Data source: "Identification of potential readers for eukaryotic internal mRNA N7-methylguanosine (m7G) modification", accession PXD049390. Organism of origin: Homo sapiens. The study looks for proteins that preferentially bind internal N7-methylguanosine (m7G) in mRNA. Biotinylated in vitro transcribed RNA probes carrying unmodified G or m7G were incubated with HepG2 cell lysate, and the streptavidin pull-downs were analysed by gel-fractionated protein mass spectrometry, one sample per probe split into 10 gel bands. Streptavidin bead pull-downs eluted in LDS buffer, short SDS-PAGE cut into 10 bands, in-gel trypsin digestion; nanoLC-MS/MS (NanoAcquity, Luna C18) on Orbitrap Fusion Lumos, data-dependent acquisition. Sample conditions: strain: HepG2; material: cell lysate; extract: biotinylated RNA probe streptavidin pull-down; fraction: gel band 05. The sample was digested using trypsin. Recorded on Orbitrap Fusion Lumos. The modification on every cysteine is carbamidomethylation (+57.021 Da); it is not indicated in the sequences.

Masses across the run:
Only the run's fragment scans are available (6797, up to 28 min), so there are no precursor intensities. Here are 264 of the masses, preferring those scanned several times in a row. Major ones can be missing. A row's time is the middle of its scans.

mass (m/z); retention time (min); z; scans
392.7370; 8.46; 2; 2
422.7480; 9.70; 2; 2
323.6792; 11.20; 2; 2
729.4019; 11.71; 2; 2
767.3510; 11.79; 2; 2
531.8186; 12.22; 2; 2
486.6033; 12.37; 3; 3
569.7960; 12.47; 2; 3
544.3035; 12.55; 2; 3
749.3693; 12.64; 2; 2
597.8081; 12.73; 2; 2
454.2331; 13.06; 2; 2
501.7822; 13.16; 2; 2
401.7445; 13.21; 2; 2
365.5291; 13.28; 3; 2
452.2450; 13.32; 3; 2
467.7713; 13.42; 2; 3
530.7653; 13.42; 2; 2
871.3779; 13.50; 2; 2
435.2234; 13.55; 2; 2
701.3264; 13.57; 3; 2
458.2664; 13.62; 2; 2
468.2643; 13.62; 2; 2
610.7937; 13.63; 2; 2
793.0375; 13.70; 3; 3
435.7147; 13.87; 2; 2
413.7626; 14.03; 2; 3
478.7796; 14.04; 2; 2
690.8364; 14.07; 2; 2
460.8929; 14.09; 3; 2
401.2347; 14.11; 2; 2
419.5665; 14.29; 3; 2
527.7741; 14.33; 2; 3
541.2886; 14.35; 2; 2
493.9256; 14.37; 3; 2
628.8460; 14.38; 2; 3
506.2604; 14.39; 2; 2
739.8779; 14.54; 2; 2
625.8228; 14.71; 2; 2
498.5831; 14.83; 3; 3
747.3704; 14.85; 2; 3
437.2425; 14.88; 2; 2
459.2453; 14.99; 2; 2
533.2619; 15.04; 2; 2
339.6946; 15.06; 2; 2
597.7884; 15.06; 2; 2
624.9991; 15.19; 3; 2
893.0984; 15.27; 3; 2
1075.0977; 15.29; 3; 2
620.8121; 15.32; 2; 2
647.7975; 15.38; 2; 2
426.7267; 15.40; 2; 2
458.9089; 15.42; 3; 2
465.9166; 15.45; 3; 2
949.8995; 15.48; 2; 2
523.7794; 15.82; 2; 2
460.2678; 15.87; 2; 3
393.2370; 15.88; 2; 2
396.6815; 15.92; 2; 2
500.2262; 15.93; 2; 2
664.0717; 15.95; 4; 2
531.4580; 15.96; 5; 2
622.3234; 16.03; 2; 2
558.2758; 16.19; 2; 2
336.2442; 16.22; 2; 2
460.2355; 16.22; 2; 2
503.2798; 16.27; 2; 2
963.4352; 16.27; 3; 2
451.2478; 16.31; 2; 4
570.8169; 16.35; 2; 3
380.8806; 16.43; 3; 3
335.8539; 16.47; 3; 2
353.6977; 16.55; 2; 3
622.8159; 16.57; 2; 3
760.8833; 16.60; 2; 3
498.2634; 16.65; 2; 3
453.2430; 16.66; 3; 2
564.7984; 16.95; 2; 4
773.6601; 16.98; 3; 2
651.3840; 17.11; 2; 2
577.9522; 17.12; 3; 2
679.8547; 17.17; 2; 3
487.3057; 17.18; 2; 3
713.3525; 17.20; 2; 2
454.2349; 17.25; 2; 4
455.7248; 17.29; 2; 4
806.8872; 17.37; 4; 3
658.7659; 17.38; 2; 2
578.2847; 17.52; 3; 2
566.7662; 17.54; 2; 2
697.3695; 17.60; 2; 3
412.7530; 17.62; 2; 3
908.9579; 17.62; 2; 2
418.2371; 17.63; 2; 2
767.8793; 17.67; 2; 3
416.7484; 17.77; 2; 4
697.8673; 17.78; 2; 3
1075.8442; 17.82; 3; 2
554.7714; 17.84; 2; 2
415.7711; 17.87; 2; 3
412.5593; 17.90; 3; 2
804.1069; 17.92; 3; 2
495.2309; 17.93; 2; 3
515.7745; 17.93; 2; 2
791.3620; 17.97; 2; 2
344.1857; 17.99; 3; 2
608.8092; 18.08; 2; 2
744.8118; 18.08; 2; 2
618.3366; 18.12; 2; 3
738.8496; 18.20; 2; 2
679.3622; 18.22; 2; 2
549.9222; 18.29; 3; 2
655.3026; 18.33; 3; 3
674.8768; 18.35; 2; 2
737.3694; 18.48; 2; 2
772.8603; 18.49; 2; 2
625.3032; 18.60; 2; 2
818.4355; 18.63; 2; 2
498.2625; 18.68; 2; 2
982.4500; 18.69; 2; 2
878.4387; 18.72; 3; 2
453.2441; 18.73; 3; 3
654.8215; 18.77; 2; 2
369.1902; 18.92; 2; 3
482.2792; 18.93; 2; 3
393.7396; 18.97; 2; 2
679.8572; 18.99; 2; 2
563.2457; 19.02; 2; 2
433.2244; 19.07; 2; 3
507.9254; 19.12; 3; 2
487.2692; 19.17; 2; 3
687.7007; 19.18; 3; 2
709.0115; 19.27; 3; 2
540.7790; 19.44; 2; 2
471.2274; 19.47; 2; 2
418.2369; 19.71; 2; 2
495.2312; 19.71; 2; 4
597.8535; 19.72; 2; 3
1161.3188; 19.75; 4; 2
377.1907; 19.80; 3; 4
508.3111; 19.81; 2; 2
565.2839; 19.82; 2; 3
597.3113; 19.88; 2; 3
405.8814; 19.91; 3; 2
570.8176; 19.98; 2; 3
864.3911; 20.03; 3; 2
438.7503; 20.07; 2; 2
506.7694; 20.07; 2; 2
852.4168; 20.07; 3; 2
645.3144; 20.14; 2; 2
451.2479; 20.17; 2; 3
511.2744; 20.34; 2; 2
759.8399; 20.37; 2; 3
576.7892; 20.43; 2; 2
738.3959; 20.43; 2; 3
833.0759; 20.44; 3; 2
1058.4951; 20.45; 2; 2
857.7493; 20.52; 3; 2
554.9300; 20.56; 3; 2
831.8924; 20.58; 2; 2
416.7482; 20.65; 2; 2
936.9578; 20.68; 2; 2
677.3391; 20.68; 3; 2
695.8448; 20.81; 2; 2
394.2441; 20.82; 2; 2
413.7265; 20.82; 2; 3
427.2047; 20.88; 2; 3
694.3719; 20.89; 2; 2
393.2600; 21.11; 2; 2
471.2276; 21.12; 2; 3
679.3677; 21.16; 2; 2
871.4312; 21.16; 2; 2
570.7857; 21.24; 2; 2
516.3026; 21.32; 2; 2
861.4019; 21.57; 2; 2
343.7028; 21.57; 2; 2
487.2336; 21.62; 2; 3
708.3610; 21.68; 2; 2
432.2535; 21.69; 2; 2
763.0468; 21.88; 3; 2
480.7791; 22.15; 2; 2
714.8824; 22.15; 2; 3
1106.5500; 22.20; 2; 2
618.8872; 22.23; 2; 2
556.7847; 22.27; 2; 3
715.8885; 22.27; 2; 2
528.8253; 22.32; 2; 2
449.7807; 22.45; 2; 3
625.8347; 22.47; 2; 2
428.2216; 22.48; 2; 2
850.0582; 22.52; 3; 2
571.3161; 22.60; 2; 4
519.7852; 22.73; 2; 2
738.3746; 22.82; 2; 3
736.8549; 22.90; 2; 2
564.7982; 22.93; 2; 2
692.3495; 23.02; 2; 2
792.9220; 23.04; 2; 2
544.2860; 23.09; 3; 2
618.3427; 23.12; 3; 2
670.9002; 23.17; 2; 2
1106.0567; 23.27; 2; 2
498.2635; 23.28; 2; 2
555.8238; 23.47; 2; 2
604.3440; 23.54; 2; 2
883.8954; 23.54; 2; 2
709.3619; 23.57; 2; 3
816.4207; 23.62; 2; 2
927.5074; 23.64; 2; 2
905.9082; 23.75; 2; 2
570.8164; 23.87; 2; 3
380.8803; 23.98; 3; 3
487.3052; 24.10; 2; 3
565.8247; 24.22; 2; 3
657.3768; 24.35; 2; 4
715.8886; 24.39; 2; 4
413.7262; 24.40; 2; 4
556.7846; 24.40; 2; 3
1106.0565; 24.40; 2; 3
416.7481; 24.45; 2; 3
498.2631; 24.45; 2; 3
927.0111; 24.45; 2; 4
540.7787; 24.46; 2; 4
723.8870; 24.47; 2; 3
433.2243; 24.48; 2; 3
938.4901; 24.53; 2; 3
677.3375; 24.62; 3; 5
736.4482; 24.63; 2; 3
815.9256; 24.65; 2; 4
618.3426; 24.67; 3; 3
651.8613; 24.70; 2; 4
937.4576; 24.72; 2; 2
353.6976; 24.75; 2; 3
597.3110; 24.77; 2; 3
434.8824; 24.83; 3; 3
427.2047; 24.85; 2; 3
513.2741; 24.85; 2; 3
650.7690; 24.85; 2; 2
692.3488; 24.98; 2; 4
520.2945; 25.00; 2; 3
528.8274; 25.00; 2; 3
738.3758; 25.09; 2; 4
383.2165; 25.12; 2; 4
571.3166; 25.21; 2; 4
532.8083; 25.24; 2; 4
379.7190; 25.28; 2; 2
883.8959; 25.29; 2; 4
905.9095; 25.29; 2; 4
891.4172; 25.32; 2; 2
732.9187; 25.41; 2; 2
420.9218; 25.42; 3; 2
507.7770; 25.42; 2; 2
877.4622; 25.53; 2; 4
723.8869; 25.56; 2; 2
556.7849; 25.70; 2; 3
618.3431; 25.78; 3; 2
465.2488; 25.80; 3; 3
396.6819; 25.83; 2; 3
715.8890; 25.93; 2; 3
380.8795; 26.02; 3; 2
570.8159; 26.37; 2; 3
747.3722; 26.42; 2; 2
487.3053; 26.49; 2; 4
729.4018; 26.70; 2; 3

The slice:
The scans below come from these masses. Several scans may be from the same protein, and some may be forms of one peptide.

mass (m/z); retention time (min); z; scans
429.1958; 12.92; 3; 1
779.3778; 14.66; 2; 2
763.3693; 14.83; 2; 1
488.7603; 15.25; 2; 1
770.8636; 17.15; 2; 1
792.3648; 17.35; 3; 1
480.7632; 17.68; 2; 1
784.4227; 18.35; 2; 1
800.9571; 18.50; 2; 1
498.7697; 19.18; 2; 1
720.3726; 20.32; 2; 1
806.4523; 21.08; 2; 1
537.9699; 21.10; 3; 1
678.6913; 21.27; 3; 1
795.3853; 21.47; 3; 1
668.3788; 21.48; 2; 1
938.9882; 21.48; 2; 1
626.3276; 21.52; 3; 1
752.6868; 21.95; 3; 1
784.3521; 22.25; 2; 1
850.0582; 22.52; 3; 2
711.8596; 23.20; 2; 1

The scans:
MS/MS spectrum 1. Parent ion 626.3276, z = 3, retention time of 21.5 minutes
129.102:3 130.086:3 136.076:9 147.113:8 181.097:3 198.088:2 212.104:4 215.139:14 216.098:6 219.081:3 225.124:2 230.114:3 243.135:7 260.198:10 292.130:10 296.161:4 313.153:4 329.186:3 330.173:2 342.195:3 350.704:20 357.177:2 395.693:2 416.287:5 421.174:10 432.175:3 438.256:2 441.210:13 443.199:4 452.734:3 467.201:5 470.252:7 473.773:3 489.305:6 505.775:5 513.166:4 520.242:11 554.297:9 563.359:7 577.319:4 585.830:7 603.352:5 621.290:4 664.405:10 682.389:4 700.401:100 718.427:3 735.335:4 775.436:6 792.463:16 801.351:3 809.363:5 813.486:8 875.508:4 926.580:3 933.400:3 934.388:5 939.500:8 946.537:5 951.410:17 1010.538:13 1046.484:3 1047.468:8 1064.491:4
Candidates, best first: {"YQEVTNTDLIPNTQIK": "99%"}
Source protein: TATA box-binding protein-associated factor RNA polymerase I subunit B (TAF1B, Q53T94)
Fragment matches: {"y6": 700.40, "y6^2": 350.70, "b8": 951.41, "PNTQ internal": 441.21, "b4": 520.24, "b3": 421.17, "y2": 260.20, "b2": 292.13, "immonium Y": 136.08, "PNTQI internal": 554.30, "b9-NH3": 1047.47, "y7": 813.49, "y1": 147.11, "TN internal": 216.10, "y4": 489.31, "y5": 603.35, "b8-NH3": 934.39, "y6-H2O": 682.39, "b9": 1064.49, "PN internal": 212.10, "b6": 735.34, "PNT internal": 313.15, "b5": 621.29, "y6-NH3^2": 342.20, "TNTD internal": 432.18, "y1-H2O": 129.10, "b9-H2O": 1046.48, "y1-NH3": 130.09, "b8-H2O": 933.40, "TQ internal": 230.11, "QEV internal": 357.18, "TN-H2O internal": 198.09}

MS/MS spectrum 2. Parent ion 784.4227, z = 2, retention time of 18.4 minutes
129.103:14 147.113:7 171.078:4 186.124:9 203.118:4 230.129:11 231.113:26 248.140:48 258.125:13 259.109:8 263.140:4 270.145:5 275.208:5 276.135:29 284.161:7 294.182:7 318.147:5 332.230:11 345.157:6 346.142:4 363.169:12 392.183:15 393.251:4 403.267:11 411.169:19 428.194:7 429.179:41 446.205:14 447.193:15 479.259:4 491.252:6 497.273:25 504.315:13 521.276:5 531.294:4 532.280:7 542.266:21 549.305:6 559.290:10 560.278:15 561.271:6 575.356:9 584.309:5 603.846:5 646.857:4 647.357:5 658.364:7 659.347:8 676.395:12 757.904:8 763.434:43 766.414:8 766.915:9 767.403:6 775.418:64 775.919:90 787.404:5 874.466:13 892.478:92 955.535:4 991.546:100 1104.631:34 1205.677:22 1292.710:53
Candidates, best first: {"QFSTLVESTATAGKK": "99%"}
Source protein: TATA box-binding protein-associated factor RNA polymerase I subunit B (TAF1B, Q53T94)
Fragment matches: {"y10": 991.55, "y9": 892.48, "precursor-H2O^2+i": 775.92, "precursor-H2O^2": 775.42, "y13": 1292.71, "a2": 248.14, "y8": 763.43, "y11": 1104.63, "b2": 276.14, "y12": 1205.68, "b4-NH3": 447.19, "b5-NH3": 560.28, "b4-H2O": 446.21, "y1-H2O": 129.10, "b2-H2O": 258.13, "y9-H2O": 874.47, "y5": 504.32, "b3": 363.17, "y7": 676.40, "y3": 332.23, "y4": 403.27, "b5-H2O": 559.29, "GK internal": 186.12, "y6": 575.36, "b2-NH3": 259.11, "b6-NH3": 659.35, "y1": 147.11, "b6-H2O": 658.36, "b3-H2O": 345.16, "y2": 275.21, "b7-H2O": 787.40, "y13^2+i": 647.36, "b3-NH3": 346.14, "y13^2": 646.86}

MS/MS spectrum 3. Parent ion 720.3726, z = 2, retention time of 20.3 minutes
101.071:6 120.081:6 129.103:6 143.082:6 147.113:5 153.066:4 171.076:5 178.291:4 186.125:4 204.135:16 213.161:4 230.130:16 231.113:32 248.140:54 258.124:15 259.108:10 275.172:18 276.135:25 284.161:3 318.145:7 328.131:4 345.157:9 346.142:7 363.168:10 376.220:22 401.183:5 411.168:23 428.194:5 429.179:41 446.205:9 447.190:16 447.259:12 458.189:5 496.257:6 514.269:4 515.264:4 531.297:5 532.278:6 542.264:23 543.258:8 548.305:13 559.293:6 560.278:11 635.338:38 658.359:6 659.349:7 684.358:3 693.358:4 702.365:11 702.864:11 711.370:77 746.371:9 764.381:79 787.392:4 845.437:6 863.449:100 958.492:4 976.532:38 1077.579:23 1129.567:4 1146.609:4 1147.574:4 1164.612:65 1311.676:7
Relative to scan 2, the neutral mass is about 128.10 Da lighter. The peaks in common include that scan's b2, b3 and y1. Shifted by that mass: scan 2's y3 to 204.14 (y2 here), y4 to 275.17 (y3 here), y5 to 376.22 (y4 here), y6 to 447.26 (y5 here), y7 to 548.31 (y6 here).
Candidates, best first: {"QFSTLVESTATAGK": "99%"}
Source protein: TATA box-binding protein-associated factor RNA polymerase I subunit B (TAF1B, Q53T94)
Fragment matches: {"y9": 863.45, "y8": 764.38, "precursor-H2O^2": 711.37, "y12": 1164.61, "a2": 248.14, "y10": 976.53, "y7": 635.34, "b2": 276.14, "y11": 1077.58, "y4": 376.22, "y3": 275.17, "b4-NH3": 447.19, "y2": 204.14, "b2-H2O": 258.12, "y6": 548.31, "y5": 447.26, "b5-NH3": 560.28, "b2-NH3": 259.11, "b3": 363.17, "b4-H2O": 446.21, "y8-H2O": 746.37, "b3-H2O": 345.16, "b3-NH3": 346.14, "y13": 1311.68, "b6-H2O": 658.36, "immonium F": 120.08, "a1": 101.07, "b5-H2O": 559.29, "y1-H2O": 129.10, "y9-H2O": 845.44, "y1": 147.11, "y2-H2O": 186.13, "b11-H2O": 1147.57, "y12-H2O": 1146.61, "LV internal": 213.16}

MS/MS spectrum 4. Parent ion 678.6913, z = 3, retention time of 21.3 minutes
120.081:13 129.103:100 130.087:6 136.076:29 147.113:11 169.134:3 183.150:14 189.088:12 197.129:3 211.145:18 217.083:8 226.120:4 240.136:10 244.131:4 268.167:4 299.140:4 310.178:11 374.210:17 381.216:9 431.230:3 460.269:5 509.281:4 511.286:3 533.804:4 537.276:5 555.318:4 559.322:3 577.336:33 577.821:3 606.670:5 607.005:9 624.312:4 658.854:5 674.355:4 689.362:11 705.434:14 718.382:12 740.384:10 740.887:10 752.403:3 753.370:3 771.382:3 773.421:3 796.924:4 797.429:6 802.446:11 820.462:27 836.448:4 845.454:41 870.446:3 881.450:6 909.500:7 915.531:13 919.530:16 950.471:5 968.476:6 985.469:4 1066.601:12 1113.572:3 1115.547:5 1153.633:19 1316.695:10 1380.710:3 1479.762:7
Candidates, best first: {"SEKPLYYSFVDKPVAYK": "99%"}
Source protein: TATA box-binding protein-associated factor RNA polymerase I subunit B (TAF1B, Q53T94)
Fragment matches: {"y1-H2O": 129.10, "y14^2": 845.45, "y5": 577.34, "immonium Y": 136.08, "y7": 820.46, "y10": 1153.63, "PL internal": 211.15, "PLY internal": 374.21, "y8": 919.53, "PL-CO internal": 183.15, "y6": 705.43, "immonium F": 120.08, "a2": 189.09, "b6": 718.38, "y9": 1066.60, "y7-H2O": 802.45, "y2": 310.18, "y1": 147.11, "y12^2+i": 740.89, "y12^2": 740.38, "y11": 1316.70, "y15^3+i": 607.01, "y3": 381.22, "b2": 217.08, "y12": 1479.76, "y15^2": 909.50, "b8": 968.48, "y1-NH3": 130.09, "y13^2+i": 797.43, "b7": 881.45, "y15^3": 606.67, "PLYY internal": 537.28, "b8-H2O": 950.47, "y11^2": 658.85, "y8^2": 460.27, "b9": 1115.55, "y9^2": 533.80, "DK internal": 244.13, "PVA internal": 268.17, "b5": 555.32, "y14-H2O^2": 836.45, "y13^2": 796.92, "PVAY internal": 431.23, "PV-CO internal": 169.13, "PV internal": 197.13}

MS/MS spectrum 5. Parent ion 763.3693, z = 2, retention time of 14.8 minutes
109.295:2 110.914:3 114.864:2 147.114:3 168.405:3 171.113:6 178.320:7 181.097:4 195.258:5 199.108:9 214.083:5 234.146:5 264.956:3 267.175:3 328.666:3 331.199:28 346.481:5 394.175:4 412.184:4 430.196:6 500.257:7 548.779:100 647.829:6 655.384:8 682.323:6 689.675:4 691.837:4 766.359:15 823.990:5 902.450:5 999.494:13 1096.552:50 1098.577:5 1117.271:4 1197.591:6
Candidates, best first: {"GSSPTPPCSPVQPSK": "99%"}
Source protein: Double-stranded RNA-binding protein Staufen homolog 2 (STAU2, Q9NUL3)
Fragment matches: {"y10^2": 548.78, "y10": 1096.55, "y3": 331.20, "y9": 999.49, "PT internal": 199.11, "y6": 655.38, "y9^2": 500.26, "b5": 430.20, "y11": 1197.59, "y12^2": 647.83, "PT-CO internal": 171.11, "y8": 902.45, "y2": 234.15, "b3-H2O": 214.08, "b5-H2O": 412.18, "PT-H2O internal": 181.10, "y1": 147.11}

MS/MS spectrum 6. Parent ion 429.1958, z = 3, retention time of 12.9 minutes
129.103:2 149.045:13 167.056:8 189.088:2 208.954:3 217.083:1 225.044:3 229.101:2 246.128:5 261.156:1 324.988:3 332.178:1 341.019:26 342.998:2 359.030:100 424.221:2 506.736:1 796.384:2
Candidates, best first: {"SWSTVTTECSK": "60%"}
Source protein: Titin (TTN, Q8WZ42), if the peptide is right
Fragment matches: {"a2": 246.13, "y1-H2O": 129.10, "y9^2": 506.74}

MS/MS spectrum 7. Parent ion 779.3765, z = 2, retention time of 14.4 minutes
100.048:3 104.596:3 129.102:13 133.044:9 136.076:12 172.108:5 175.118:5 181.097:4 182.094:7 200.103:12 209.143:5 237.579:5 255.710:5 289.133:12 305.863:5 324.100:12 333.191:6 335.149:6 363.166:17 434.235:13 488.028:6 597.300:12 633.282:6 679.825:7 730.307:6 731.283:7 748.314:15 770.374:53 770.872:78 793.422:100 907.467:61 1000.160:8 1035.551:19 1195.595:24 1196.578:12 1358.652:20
Candidates, best first: {"QAYCKNPVYTTGR": "99%"}
Source protein: TATA box-binding protein-associated factor RNA polymerase I subunit B (TAF1B, Q53T94)
Fragment matches: {"y7": 793.42, "precursor-NH3^2": 770.87, "y8": 907.47, "precursor-H2O^2": 770.37, "y10": 1195.60, "y11": 1358.65, "y9": 1035.55, "b3": 363.17, "b6-NH3": 748.31, "y4": 434.24, "YC internal": 324.10, "immonium Y": 136.08, "b2": 200.10, "CK internal": 289.13, "y5": 597.30, "immonium C(cam)": 133.04, "y11^2": 679.83, "b2-H2O": 182.09, "y3": 333.19, "b5-H2O": 633.28, "y1": 175.12, "a2": 172.11}

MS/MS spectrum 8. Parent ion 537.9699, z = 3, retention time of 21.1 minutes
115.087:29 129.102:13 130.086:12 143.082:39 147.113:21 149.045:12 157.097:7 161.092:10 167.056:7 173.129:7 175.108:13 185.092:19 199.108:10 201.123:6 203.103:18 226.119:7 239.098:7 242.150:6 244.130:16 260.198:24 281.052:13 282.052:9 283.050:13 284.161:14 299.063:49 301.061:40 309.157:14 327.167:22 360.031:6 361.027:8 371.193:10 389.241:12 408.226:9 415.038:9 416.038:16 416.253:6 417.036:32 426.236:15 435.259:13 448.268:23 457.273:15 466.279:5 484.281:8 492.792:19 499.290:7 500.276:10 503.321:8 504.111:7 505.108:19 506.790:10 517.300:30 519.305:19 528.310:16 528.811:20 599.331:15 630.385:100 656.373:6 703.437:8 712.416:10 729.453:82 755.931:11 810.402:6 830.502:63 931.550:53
Candidates, best first: {"TSLLHEEVSLVEKK": "99%"}
Source protein: TATA box-binding protein-associated factor RNA polymerase I subunit B (TAF1B, Q53T94)
Fragment matches: {"y8": 931.55, "y1": 147.11, "y8-H2O^2": 457.27, "y10^2": 599.33, "b3-H2O": 284.16, "y1-H2O": 129.10, "y1-NH3": 130.09, "y13^2": 755.93, "a2": 161.09, "y12^2": 712.42, "y4": 503.32, "y6": 703.44, "b7": 810.40, "y8^2": 466.28}
Probably mixed in: AATTVLQELK/2 at m/z 537.31, with b2 143.08, b3 244.13, y2 260.20, y3 389.24, y4 517.30, y5 630.39, y6 729.45, y7 830.50

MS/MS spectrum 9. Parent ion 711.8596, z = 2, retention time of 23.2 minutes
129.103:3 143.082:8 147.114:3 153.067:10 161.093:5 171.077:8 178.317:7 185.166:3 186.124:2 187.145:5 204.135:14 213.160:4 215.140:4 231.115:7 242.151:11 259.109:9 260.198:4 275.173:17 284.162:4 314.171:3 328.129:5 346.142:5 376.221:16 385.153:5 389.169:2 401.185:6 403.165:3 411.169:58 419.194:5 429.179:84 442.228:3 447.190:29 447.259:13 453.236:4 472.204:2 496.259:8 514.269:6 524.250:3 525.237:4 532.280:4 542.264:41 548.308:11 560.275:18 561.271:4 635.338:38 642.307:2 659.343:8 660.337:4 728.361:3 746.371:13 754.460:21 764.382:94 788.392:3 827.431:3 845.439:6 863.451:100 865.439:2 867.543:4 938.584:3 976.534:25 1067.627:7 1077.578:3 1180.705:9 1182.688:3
Relative to scan 3, this peptide measures about 17.03 Da lighter. The peaks in common include that scan's y4, y5, y6, y7, y8, y9, y10 and y11. Moved by the same mass: scan 3's b2 to 259.11, b3 to 346.14.
Candidates, best first: {"(-17.03)-QFSTLVESTATAGK": "99%"}
Source protein: TATA box-binding protein-associated factor RNA polymerase I subunit B (TAF1B, Q53T94)
Fragment matches: {"y9": 863.45, "y8": 764.38, "b4-H2O": 429.18, "b5-H2O": 542.26, "y7": 635.34, "b4": 447.19, "y10": 976.53, "b5": 560.28, "y3": 275.17, "y4": 376.22, "y2": 204.14, "y5": 447.26, "y8-H2O": 746.37, "y6": 548.31, "b2": 259.11, "b6": 659.34, "a2": 231.12, "y9-H2O": 845.44, "TL-CO internal": 187.15, "b3": 346.14, "a4": 419.19, "b3-H2O": 328.13, "a5": 532.28, "TL internal": 215.14, "LV internal": 213.16, "b7": 788.39, "y1-H2O": 129.10, "y1": 147.11, "y11": 1077.58, "LV-CO internal": 185.17, "ESTA internal": 389.17, "y2-H2O": 186.12}

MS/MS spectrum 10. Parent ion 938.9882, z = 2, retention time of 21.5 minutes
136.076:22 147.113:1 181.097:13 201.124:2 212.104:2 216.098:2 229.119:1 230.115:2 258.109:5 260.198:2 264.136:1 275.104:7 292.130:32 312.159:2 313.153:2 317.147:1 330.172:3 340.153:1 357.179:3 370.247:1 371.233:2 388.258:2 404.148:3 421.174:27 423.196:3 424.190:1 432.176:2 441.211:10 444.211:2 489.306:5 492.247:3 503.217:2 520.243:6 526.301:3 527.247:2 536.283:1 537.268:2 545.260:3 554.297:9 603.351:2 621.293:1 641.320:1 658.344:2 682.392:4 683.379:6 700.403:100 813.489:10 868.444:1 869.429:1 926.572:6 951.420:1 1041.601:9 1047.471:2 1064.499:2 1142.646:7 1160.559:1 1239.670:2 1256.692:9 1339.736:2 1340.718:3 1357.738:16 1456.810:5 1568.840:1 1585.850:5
Same neutral mass as scan 1, at another charge and at about the same time. Shared peaks include scan 1's b8, b9, y1, y2, y4, y5, y6 and y7.
Candidates, best first: {"YQEVTNTDLIPNTQIK": "99%"}
Source protein: TATA box-binding protein-associated factor RNA polymerase I subunit B (TAF1B, Q53T94)
Fragment matches: {"y6": 700.40, "b2": 292.13, "b3": 421.17, "immonium Y": 136.08, "y12": 1357.74, "PNTQ internal": 441.21, "y7": 813.49, "PNTQI internal": 554.30, "y9": 1041.60, "y11": 1256.69, "b2-NH3": 275.10, "y10": 1142.65, "y8": 926.57, "y6-NH3": 683.38, "b4": 520.24, "y13": 1456.81, "y4": 489.31, "y14": 1585.85, "QE internal": 258.11, "y6-H2O": 682.39, "y12-NH3": 1340.72, "b3-NH3": 404.15, "QEV internal": 357.18, "a4": 492.25, "EVTN internal": 444.21, "TN internal": 216.10, "PNT internal": 313.15, "y2": 260.20, "PN internal": 212.10, "y3": 388.26, "y11-NH3": 1239.67, "VT internal": 201.12, "y5": 603.35, "b9-NH3": 1047.47, "b4-NH3": 503.22, "b9": 1064.50, "TQ internal": 230.12, "TNTD internal": 432.18, "y12-H2O": 1339.74, "y3-NH3": 371.23, "EV internal": 229.12, "b10-NH3": 1160.56, "b5": 621.29, "b8": 951.42, "a2": 264.14, "y14-NH3": 1568.84, "y1": 147.11, "TNT internal": 317.15, "y3-H2O": 370.25}

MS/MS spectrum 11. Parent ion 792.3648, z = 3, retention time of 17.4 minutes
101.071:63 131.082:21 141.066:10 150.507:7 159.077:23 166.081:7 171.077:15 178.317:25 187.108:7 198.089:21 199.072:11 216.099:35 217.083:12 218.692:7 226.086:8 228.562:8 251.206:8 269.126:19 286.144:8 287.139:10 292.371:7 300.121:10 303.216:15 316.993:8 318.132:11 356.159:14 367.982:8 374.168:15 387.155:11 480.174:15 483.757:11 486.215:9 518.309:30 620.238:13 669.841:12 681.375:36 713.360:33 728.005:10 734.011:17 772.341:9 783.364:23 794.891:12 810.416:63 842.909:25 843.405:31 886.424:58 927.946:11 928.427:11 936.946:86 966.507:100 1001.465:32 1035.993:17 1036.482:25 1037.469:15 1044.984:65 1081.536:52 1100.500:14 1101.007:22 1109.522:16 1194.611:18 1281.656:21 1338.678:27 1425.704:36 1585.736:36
Candidates, best first: {"ASQSETSVCSGSLDGVEYSQRK": "99%"}
Source protein: TATA box-binding protein-associated factor RNA polymerase I subunit B (TAF1B, Q53T94)
Fragment matches: {"y8": 966.51, "y17^2": 936.95, "y19^2": 1044.98, "y6": 810.42, "immonium Q": 101.07, "y16^2": 886.42, "y9": 1081.54, "y13": 1425.70, "y14": 1585.74, "y5": 681.38, "SQ internal": 216.10, "y13^2": 713.36, "y18^2": 1001.47, "y15^2+i": 843.41, "y4": 518.31, "y12": 1338.68, "y19-NH3^2": 1036.48, "y15^2": 842.91, "b2": 159.08, "y20-NH3^2+i": 1101.01, "a2": 131.08, "y11": 1281.66, "SQ-H2O internal": 198.09, "b3-H2O": 269.13, "y10": 1194.61, "y19-H2O^2": 1035.99, "b4": 374.17, "y2": 303.22, "b4-H2O": 356.16, "y20-NH3^2": 1100.50, "SE internal": 217.08, "y12^2": 669.84, "SE-H2O internal": 199.07, "y8^2": 483.76, "y17-H2O^2": 927.95, "SET internal": 318.13, "y17-NH3^2": 928.43, "b3": 287.14, "b2-H2O": 141.07, "SET-H2O internal": 300.12, "LDG internal": 286.14, "SV internal": 187.11}

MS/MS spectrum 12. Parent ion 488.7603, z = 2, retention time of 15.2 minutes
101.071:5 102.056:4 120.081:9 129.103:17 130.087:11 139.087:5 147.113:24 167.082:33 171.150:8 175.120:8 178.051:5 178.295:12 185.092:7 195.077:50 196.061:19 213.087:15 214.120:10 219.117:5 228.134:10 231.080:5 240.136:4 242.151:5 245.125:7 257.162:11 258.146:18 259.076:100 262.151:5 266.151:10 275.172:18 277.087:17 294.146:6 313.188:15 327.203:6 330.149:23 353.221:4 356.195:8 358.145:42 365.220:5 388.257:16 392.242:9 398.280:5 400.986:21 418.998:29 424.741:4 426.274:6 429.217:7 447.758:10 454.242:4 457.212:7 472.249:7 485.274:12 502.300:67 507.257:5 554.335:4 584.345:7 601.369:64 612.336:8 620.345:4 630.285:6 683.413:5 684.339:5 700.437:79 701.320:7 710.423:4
Candidates, best first: {"EM(+15.99)VVNLQK": "99%"}
Source protein: TATA box-binding protein-associated factor RNA polymerase I subunit B (TAF1B, Q53T94)
Fragment matches: {"b2-H2O": 259.08, "y6": 700.44, "y4": 502.30, "y5": 601.37, "b3-H2O": 358.15, "y1": 147.11, "y2-NH3": 258.15, "y2": 275.17, "y1-H2O": 129.10, "b2": 277.09, "y3": 388.26, "VVN internal": 313.19, "b2-CH4SO": 213.09, "y4-NH3": 485.27, "y2-H2O": 257.16, "y1-NH3": 130.09, "VN internal": 214.12, "NL internal": 228.13, "NLQ internal": 356.20, "y5-NH3": 584.35, "b4-H2O": 457.21, "VVNL internal": 426.27, "VNL internal": 327.20, "y6-NH3": 683.41, "immonium Q": 101.07, "b6-H2O": 684.34, "LQ internal": 242.15, "a1": 102.06}

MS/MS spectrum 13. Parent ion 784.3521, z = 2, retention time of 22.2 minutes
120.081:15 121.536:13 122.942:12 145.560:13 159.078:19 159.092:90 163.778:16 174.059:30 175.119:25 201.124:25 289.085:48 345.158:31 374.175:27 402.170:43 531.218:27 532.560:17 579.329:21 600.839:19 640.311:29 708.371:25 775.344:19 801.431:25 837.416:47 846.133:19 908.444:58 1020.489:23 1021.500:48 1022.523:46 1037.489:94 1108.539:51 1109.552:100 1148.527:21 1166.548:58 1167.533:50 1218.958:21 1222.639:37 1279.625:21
Candidates, best first: {"(+42.01)-MDLEEAEEFKER": "99%"}
Source protein: TATA box-binding protein-associated factor RNA polymerase I subunit B (TAF1B, Q53T94)
Fragment matches: {"y8": 1037.49, "y9": 1166.55, "y7": 908.44, "b2": 289.09, "y6": 837.42, "b3": 402.17, "b1": 174.06, "y10^2": 640.31, "a3": 374.18, "b4": 531.22, "y1": 175.12, "y5": 708.37, "y10": 1279.63, "y9-H2O": 1148.53, "y4": 579.33, "precursor-H2O^2": 775.34, "immonium F": 120.08}

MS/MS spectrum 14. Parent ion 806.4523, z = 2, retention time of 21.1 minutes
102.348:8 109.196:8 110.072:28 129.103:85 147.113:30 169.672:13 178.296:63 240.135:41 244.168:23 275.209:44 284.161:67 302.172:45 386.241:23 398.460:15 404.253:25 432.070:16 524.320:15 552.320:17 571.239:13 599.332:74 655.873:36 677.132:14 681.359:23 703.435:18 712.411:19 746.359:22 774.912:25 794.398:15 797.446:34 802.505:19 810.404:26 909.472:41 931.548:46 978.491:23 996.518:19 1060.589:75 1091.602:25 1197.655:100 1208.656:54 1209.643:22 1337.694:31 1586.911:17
Same neutral mass as scan 8, at another charge and at about the same time. Shared peaks include that scan's b7, y1, y6, y8, y10^2 and y12^2.
Candidates, best first: {"TSLLHEEVSLVEKK": "99%"}
Source protein: TATA box-binding protein-associated factor RNA polymerase I subunit B (TAF1B, Q53T94)
Fragment matches: {"y10": 1197.66, "y1-H2O": 129.10, "y9": 1060.59, "y10^2": 599.33, "b3-H2O": 284.16, "b11": 1208.66, "y8": 931.55, "b3": 302.17, "y2": 275.21, "b8": 909.47, "y11^2": 655.87, "precursor-H2O^2": 797.45, "b12": 1337.69, "y1": 147.11, "immonium H": 110.07, "b7": 810.40, "y3": 404.25, "y3-H2O": 386.24, "b9-H2O": 978.49, "b6": 681.36, "y12^2": 712.41, "y7": 802.51, "b9": 996.52, "y6": 703.44, "b5": 552.32, "a5": 524.32}

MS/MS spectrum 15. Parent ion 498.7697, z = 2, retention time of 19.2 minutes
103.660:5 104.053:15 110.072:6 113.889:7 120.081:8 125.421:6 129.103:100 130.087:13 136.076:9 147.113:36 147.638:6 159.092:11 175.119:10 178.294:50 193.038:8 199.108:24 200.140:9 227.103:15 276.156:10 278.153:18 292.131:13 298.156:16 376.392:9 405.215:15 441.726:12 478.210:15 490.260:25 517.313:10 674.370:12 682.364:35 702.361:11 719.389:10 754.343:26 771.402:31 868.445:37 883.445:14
Candidates, best first: {"KWYQIMK": "85%"}
Source protein: TATA box-binding protein-associated factor RNA polymerase I subunit B (TAF1B, Q53T94)
Fragment matches: {"y1-H2O": 129.10, "y6": 868.45, "y1": 147.11, "y5": 682.36, "precursor-NH3^2": 490.26, "y2": 278.15, "b2-NH3": 298.16, "immonium M": 104.05, "YQI internal": 405.22, "WYQ internal": 478.21, "y1-NH3": 130.09, "immonium W": 159.09, "b5-NH3": 702.36, "b5": 719.39, "immonium Y": 136.08}

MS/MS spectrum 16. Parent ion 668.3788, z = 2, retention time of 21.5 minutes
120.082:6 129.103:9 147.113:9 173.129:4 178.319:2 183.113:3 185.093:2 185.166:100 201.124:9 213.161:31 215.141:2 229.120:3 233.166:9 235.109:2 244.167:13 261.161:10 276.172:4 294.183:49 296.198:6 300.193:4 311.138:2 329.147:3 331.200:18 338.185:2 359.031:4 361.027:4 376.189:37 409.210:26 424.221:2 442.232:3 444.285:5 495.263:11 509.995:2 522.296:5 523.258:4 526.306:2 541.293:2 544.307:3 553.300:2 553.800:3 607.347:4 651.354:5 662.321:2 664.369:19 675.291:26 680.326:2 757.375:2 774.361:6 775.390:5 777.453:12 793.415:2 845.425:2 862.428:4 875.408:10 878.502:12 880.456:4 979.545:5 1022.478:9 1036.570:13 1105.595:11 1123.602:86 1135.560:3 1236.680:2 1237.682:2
Candidates, best first: {"VISGTTLGYLSPK": "99%"}
Source protein: Double-stranded RNA-binding protein Staufen homolog 2 (STAU2, Q9NUL3)
Fragment matches: {"a2": 185.17, "y11": 1123.60, "b2": 213.16, "y6": 664.37, "y3": 331.20, "y2": 244.17, "y10": 1036.57, "y8": 878.50, "y7": 777.45, "y11-H2O": 1105.60, "y1-H2O": 129.10, "y1": 147.11, "IS internal": 201.12, "y9": 979.55, "y4": 444.29, "b3": 300.19, "IS-CO internal": 173.13, "y5": 607.35, "IS-H2O internal": 183.11, "y11-H2O^2+i": 553.80, "y12+i": 1237.68, "y11-H2O^2": 553.30, "y12": 1236.68, "SP internal": 185.09, "TL internal": 215.14}

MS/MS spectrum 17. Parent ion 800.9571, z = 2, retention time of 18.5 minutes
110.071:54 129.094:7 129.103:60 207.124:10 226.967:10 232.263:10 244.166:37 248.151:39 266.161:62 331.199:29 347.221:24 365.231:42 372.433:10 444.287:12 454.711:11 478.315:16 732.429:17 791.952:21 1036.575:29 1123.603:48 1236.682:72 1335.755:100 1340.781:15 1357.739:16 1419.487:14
Relative to scan 16, this peptide measures about 265.16 Da heavier. The peaks in common include scan 16's y2, y3, y4, y10, y11 and y12. Shifted by that mass: scan 16's b2 to 478.32 (b4 here).
Candidates, best first: {"HKVISGTTLGYLSPK": "99%"}
Source protein: Double-stranded RNA-binding protein Staufen homolog 2 (STAU2, Q9NUL3)
Fragment matches: {"y13": 1335.76, "y12": 1236.68, "b2": 266.16, "y1-H2O": 129.10, "immonium H": 110.07, "y11": 1123.60, "b3": 365.23, "b2-H2O": 248.15, "y2": 244.17, "y10": 1036.58, "y3": 331.20, "b3-H2O": 347.22, "precursor-H2O^2": 791.95, "y14^2": 732.43, "b4": 478.32, "b13": 1357.74, "y4": 444.29}

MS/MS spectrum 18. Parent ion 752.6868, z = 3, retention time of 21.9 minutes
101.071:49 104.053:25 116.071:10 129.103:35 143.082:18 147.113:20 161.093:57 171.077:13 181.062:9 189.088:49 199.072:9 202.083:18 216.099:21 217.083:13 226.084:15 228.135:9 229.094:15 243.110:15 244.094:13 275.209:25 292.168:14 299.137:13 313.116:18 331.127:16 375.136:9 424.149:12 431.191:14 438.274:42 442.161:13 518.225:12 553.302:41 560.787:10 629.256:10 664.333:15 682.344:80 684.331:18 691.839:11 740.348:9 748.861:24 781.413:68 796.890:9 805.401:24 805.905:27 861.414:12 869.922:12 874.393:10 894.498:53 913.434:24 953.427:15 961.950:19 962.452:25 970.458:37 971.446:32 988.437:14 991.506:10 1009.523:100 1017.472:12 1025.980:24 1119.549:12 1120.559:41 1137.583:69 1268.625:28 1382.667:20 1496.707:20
Candidates, best first: {"TSQNSELNNMQDLVEDYKK": "99%"}
Source protein: Keratin, type II cytoskeletal 2 epidermal (KRT2, P35908) (or a close relative), a common contaminant
Fragment matches: {"y8": 1009.52, "y5": 682.34, "y9": 1137.58, "y6": 781.41, "a2": 161.09, "y7": 894.50, "immonium Q": 101.07, "b2": 189.09, "y3": 438.27, "y9-NH3": 1120.56, "y4": 553.30, "y16^2": 970.46, "y1-H2O": 129.10, "y10": 1268.63, "y13^2+i": 805.91, "immonium M": 104.05, "y16-NH3^2+i": 962.45, "y2": 275.21, "y17-NH3^2": 1025.98, "y12^2": 748.86, "y15^2": 913.43, "y13^2": 805.40, "SQ internal": 216.10, "y12": 1496.71, "y1": 147.11, "y11": 1382.67, "y16-NH3^2": 961.95, "NS internal": 202.08, "NSE-H2O internal": 313.12, "NSE internal": 331.13, "y5-H2O": 664.33, "QN internal": 243.11, "NN internal": 229.09, "b4": 431.19, "b9": 988.44, "YK internal": 292.17, "b3-H2O": 299.14, "QD internal": 244.09, "b2-H2O": 171.08, "SE internal": 217.08, "y14^2": 869.92, "b5": 518.23, "y14-NH3^2": 861.41, "y11^2": 691.84, "y9-NH3^2": 560.79, "b6-H2O": 629.26, "y8-H2O": 991.51, "b8": 874.39, "y12-NH3^2": 740.35, "LN internal": 228.14, "SE-H2O internal": 199.07, "y13-NH3^2": 796.89, "MQD internal": 375.14}

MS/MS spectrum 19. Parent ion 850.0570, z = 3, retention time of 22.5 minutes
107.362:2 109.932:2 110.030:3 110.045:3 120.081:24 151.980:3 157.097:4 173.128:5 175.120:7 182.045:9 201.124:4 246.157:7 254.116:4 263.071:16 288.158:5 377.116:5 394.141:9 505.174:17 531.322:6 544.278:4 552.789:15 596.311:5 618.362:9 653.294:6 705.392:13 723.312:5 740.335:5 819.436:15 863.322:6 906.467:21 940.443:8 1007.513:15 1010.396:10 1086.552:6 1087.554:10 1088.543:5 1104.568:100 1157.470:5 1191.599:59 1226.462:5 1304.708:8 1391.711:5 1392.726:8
Candidates, best first: {"DM(+15.99)NQPSSSFFSISPTSNSSATIAR": "99%"}
Source protein: Double-stranded RNA-binding protein Staufen homolog 2 (STAU2, Q9NUL3)
Fragment matches: {"y11": 1104.57, "y12": 1191.60, "immonium F": 120.08, "y9": 906.47, "b4": 505.17, "b2": 263.07, "y11^2": 552.79, "y10": 1007.51, "y8": 819.44, "y7": 705.39, "b9": 1010.40, "y11-NH3": 1087.55, "y6": 618.36, "y14+i": 1392.73, "y2": 246.16, "y1": 175.12, "PSSSFF internal": 653.29, "b8": 863.32, "y5": 531.32, "y21^2": 1086.55, "b3": 377.12, "SI-CO internal": 173.13, "y12^2": 596.31, "b10": 1157.47, "y14": 1391.71, "SIS internal": 288.16, "y11-NH3^2": 544.28, "SI internal": 201.12}

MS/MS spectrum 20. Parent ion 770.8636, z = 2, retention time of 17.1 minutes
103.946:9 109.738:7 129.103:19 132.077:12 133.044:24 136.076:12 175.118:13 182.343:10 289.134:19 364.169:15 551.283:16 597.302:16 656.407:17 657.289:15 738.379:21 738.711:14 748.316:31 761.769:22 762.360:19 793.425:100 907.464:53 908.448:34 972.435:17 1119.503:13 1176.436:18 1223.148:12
Against scan 7, this peptide measures about 17.03 Da lighter. Recurring here: scan 7's y1, y5, y7 and y8.
Candidates, best first: {"(-17.03)-QAYCKNPVYTTGR": "90%"}
Source protein: TATA box-binding protein-associated factor RNA polymerase I subunit B (TAF1B, Q53T94)
Fragment matches: {"y7": 793.43, "y8": 907.46, "b6": 748.32, "immonium C(cam)": 133.04, "precursor-NH3^2": 762.36, "CK internal": 289.13, "y5": 597.30, "y1": 175.12, "immonium Y": 136.08}

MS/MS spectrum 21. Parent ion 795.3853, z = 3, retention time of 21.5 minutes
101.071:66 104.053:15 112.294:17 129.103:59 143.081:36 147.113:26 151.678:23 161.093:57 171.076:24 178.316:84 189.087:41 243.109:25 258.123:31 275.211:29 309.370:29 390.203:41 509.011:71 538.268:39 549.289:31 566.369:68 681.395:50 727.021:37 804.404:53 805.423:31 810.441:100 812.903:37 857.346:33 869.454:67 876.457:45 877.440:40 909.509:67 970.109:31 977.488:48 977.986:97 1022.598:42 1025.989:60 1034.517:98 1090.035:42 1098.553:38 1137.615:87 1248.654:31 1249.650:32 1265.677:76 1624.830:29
Compared with scan 18, this peptide measures about 128.10 Da heavier. Recurring here: that scan's b2, y1 and y2. Moved by the same mass: that scan's y3 to 566.37 (y4 here), y4 to 681.40 (y5 here), y5 to 810.44 (y6 here), y6 to 909.51 (y7 here), y7 to 1022.60 (y8 here).
Candidates, best first: {"TSQNSELNNMQDLVEDYKKK": "99%"}
Source protein: Keratin, type II cytoskeletal 2 epidermal (KRT2, P35908) (or a close relative), a common contaminant
Fragment matches: {"y6": 810.44, "y17^2": 1034.52, "y16^2+i": 977.99, "y9": 1137.62, "y10": 1265.68, "y4": 566.37, "y14^2": 869.45, "y7": 909.51, "immonium Q": 101.07, "y17-NH3^2": 1025.99, "y1-H2O": 129.10, "a2": 161.09, "y13-NH3^2": 804.40, "y5": 681.40, "y16^2": 977.49, "y18-NH3^2": 1090.04, "y8": 1022.60, "b2": 189.09, "y18^2": 1098.55, "y13^2": 812.90, "y10-NH3+i": 1249.65, "y10-NH3": 1248.65, "y2": 275.21, "y13": 1624.83, "y1": 147.11, "QN internal": 243.11, "b2-H2O": 171.08, "immonium M": 104.05}

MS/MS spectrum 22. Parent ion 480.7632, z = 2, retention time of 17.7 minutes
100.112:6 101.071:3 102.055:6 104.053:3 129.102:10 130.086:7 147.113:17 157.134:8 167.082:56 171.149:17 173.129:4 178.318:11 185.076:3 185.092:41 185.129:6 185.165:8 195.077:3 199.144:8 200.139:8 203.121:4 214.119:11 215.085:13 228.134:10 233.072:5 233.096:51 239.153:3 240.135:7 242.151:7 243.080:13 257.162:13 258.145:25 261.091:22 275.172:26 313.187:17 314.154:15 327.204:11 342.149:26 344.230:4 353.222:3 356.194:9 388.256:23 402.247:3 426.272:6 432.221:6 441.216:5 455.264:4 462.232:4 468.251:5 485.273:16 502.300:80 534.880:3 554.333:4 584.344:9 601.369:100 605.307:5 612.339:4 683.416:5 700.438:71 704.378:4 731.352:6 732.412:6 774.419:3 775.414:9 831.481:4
Compared with scan 12, this peptide measures about 15.99 Da lighter. The peaks in common include that scan's y1, y2, y3, y4, y5 and y6. Moved by the same mass: scan 12's b2 to 261.09.
Candidates, best first: {"EMVVNLQK": "99%"}
Source protein: TATA box-binding protein-associated factor RNA polymerase I subunit B (TAF1B, Q53T94)
Fragment matches: {"y5": 601.37, "y4": 502.30, "y6": 700.44, "a2": 233.10, "y2": 275.17, "b3-H2O": 342.15, "y2-NH3": 258.15, "y3": 388.26, "b2": 261.09, "y1": 147.11, "VV-CO internal": 171.15, "VVN internal": 313.19, "y4-NH3": 485.27, "b2-H2O": 243.08, "y2-H2O": 257.16, "VNL internal": 327.20, "VN internal": 214.12, "NL internal": 228.13, "y1-H2O": 129.10, "y5-NH3": 584.34, "NLQ internal": 356.19, "VV internal": 199.14, "NL-CO internal": 200.14, "y1-NH3": 130.09, "LQ internal": 242.15, "VVNL internal": 426.27, "a1": 102.06, "b4-H2O": 441.22, "y6-NH3": 683.42, "VNLQ internal": 455.26, "y7": 831.48, "immonium Q": 101.07, "immonium M": 104.05}

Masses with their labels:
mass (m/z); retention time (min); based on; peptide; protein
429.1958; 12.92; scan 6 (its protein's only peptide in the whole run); SWSTVTTECSK (uncertain); TTN, if the peptide is right (rests on one peptide)
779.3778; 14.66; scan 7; QAYCKNPVYTTGR; TAF1B
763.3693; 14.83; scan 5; GSSPTPPCSPVQPSK; STAU2
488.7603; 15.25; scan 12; EM(+15.99)VVNLQK; TAF1B
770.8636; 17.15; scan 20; (-17.03)-QAYCKNPVYTTGR; TAF1B
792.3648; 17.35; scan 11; ASQSETSVCSGSLDGVEYSQRK; TAF1B
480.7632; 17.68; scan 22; EMVVNLQK; TAF1B
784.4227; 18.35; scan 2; QFSTLVESTATAGKK; TAF1B
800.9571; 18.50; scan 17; HKVISGTTLGYLSPK; STAU2
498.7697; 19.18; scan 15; KWYQIMK; TAF1B
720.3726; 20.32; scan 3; QFSTLVESTATAGK; TAF1B
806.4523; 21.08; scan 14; TSLLHEEVSLVEKK; TAF1B
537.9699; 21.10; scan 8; TSLLHEEVSLVEKK; TAF1B
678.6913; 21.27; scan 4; SEKPLYYSFVDKPVAYK; TAF1B
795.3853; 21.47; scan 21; TSQNSELNNMQDLVEDYKKK; KRT2 (or a close relative), a contaminant
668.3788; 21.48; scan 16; VISGTTLGYLSPK; STAU2
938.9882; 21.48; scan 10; YQEVTNTDLIPNTQIK; TAF1B
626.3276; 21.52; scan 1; YQEVTNTDLIPNTQIK; TAF1B
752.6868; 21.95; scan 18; TSQNSELNNMQDLVEDYKK; KRT2 (or a close relative), a contaminant
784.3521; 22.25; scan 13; (+42.01)-MDLEEAEEFKER; TAF1B
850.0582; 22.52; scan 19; DM(+15.99)NQPSSSFFSISPTSNSSATIAR; STAU2
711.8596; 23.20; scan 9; (-17.03)-QFSTLVESTATAGK; TAF1B

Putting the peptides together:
- Scans 1, 2, 3, 4, 7, 8, 9, 10, 11, 12, 13, 14, 15, 20 and 22: 10 peptides of TATA box-binding protein-associated factor RNA polymerase I subunit B (TAF1B, Q53T94). These scans cover residues 1-12, 41-56, 118-130, 181-202, 402-408, 429-445, 448-470 and 554-567 of its 588 residues.
- Scans 5, 16, 17 and 19: 4 peptides of Double-stranded RNA-binding protein Staufen homolog 2 (STAU2, Q9NUL3). These scans cover residues 428-466 and 484-498 of its 570 residues.
- Scans 18 and 21: 2 peptides of Keratin, type II cytoskeletal 2 epidermal (KRT2, P35908), a common contaminant. These scans cover residues 248-267 of its 639 residues.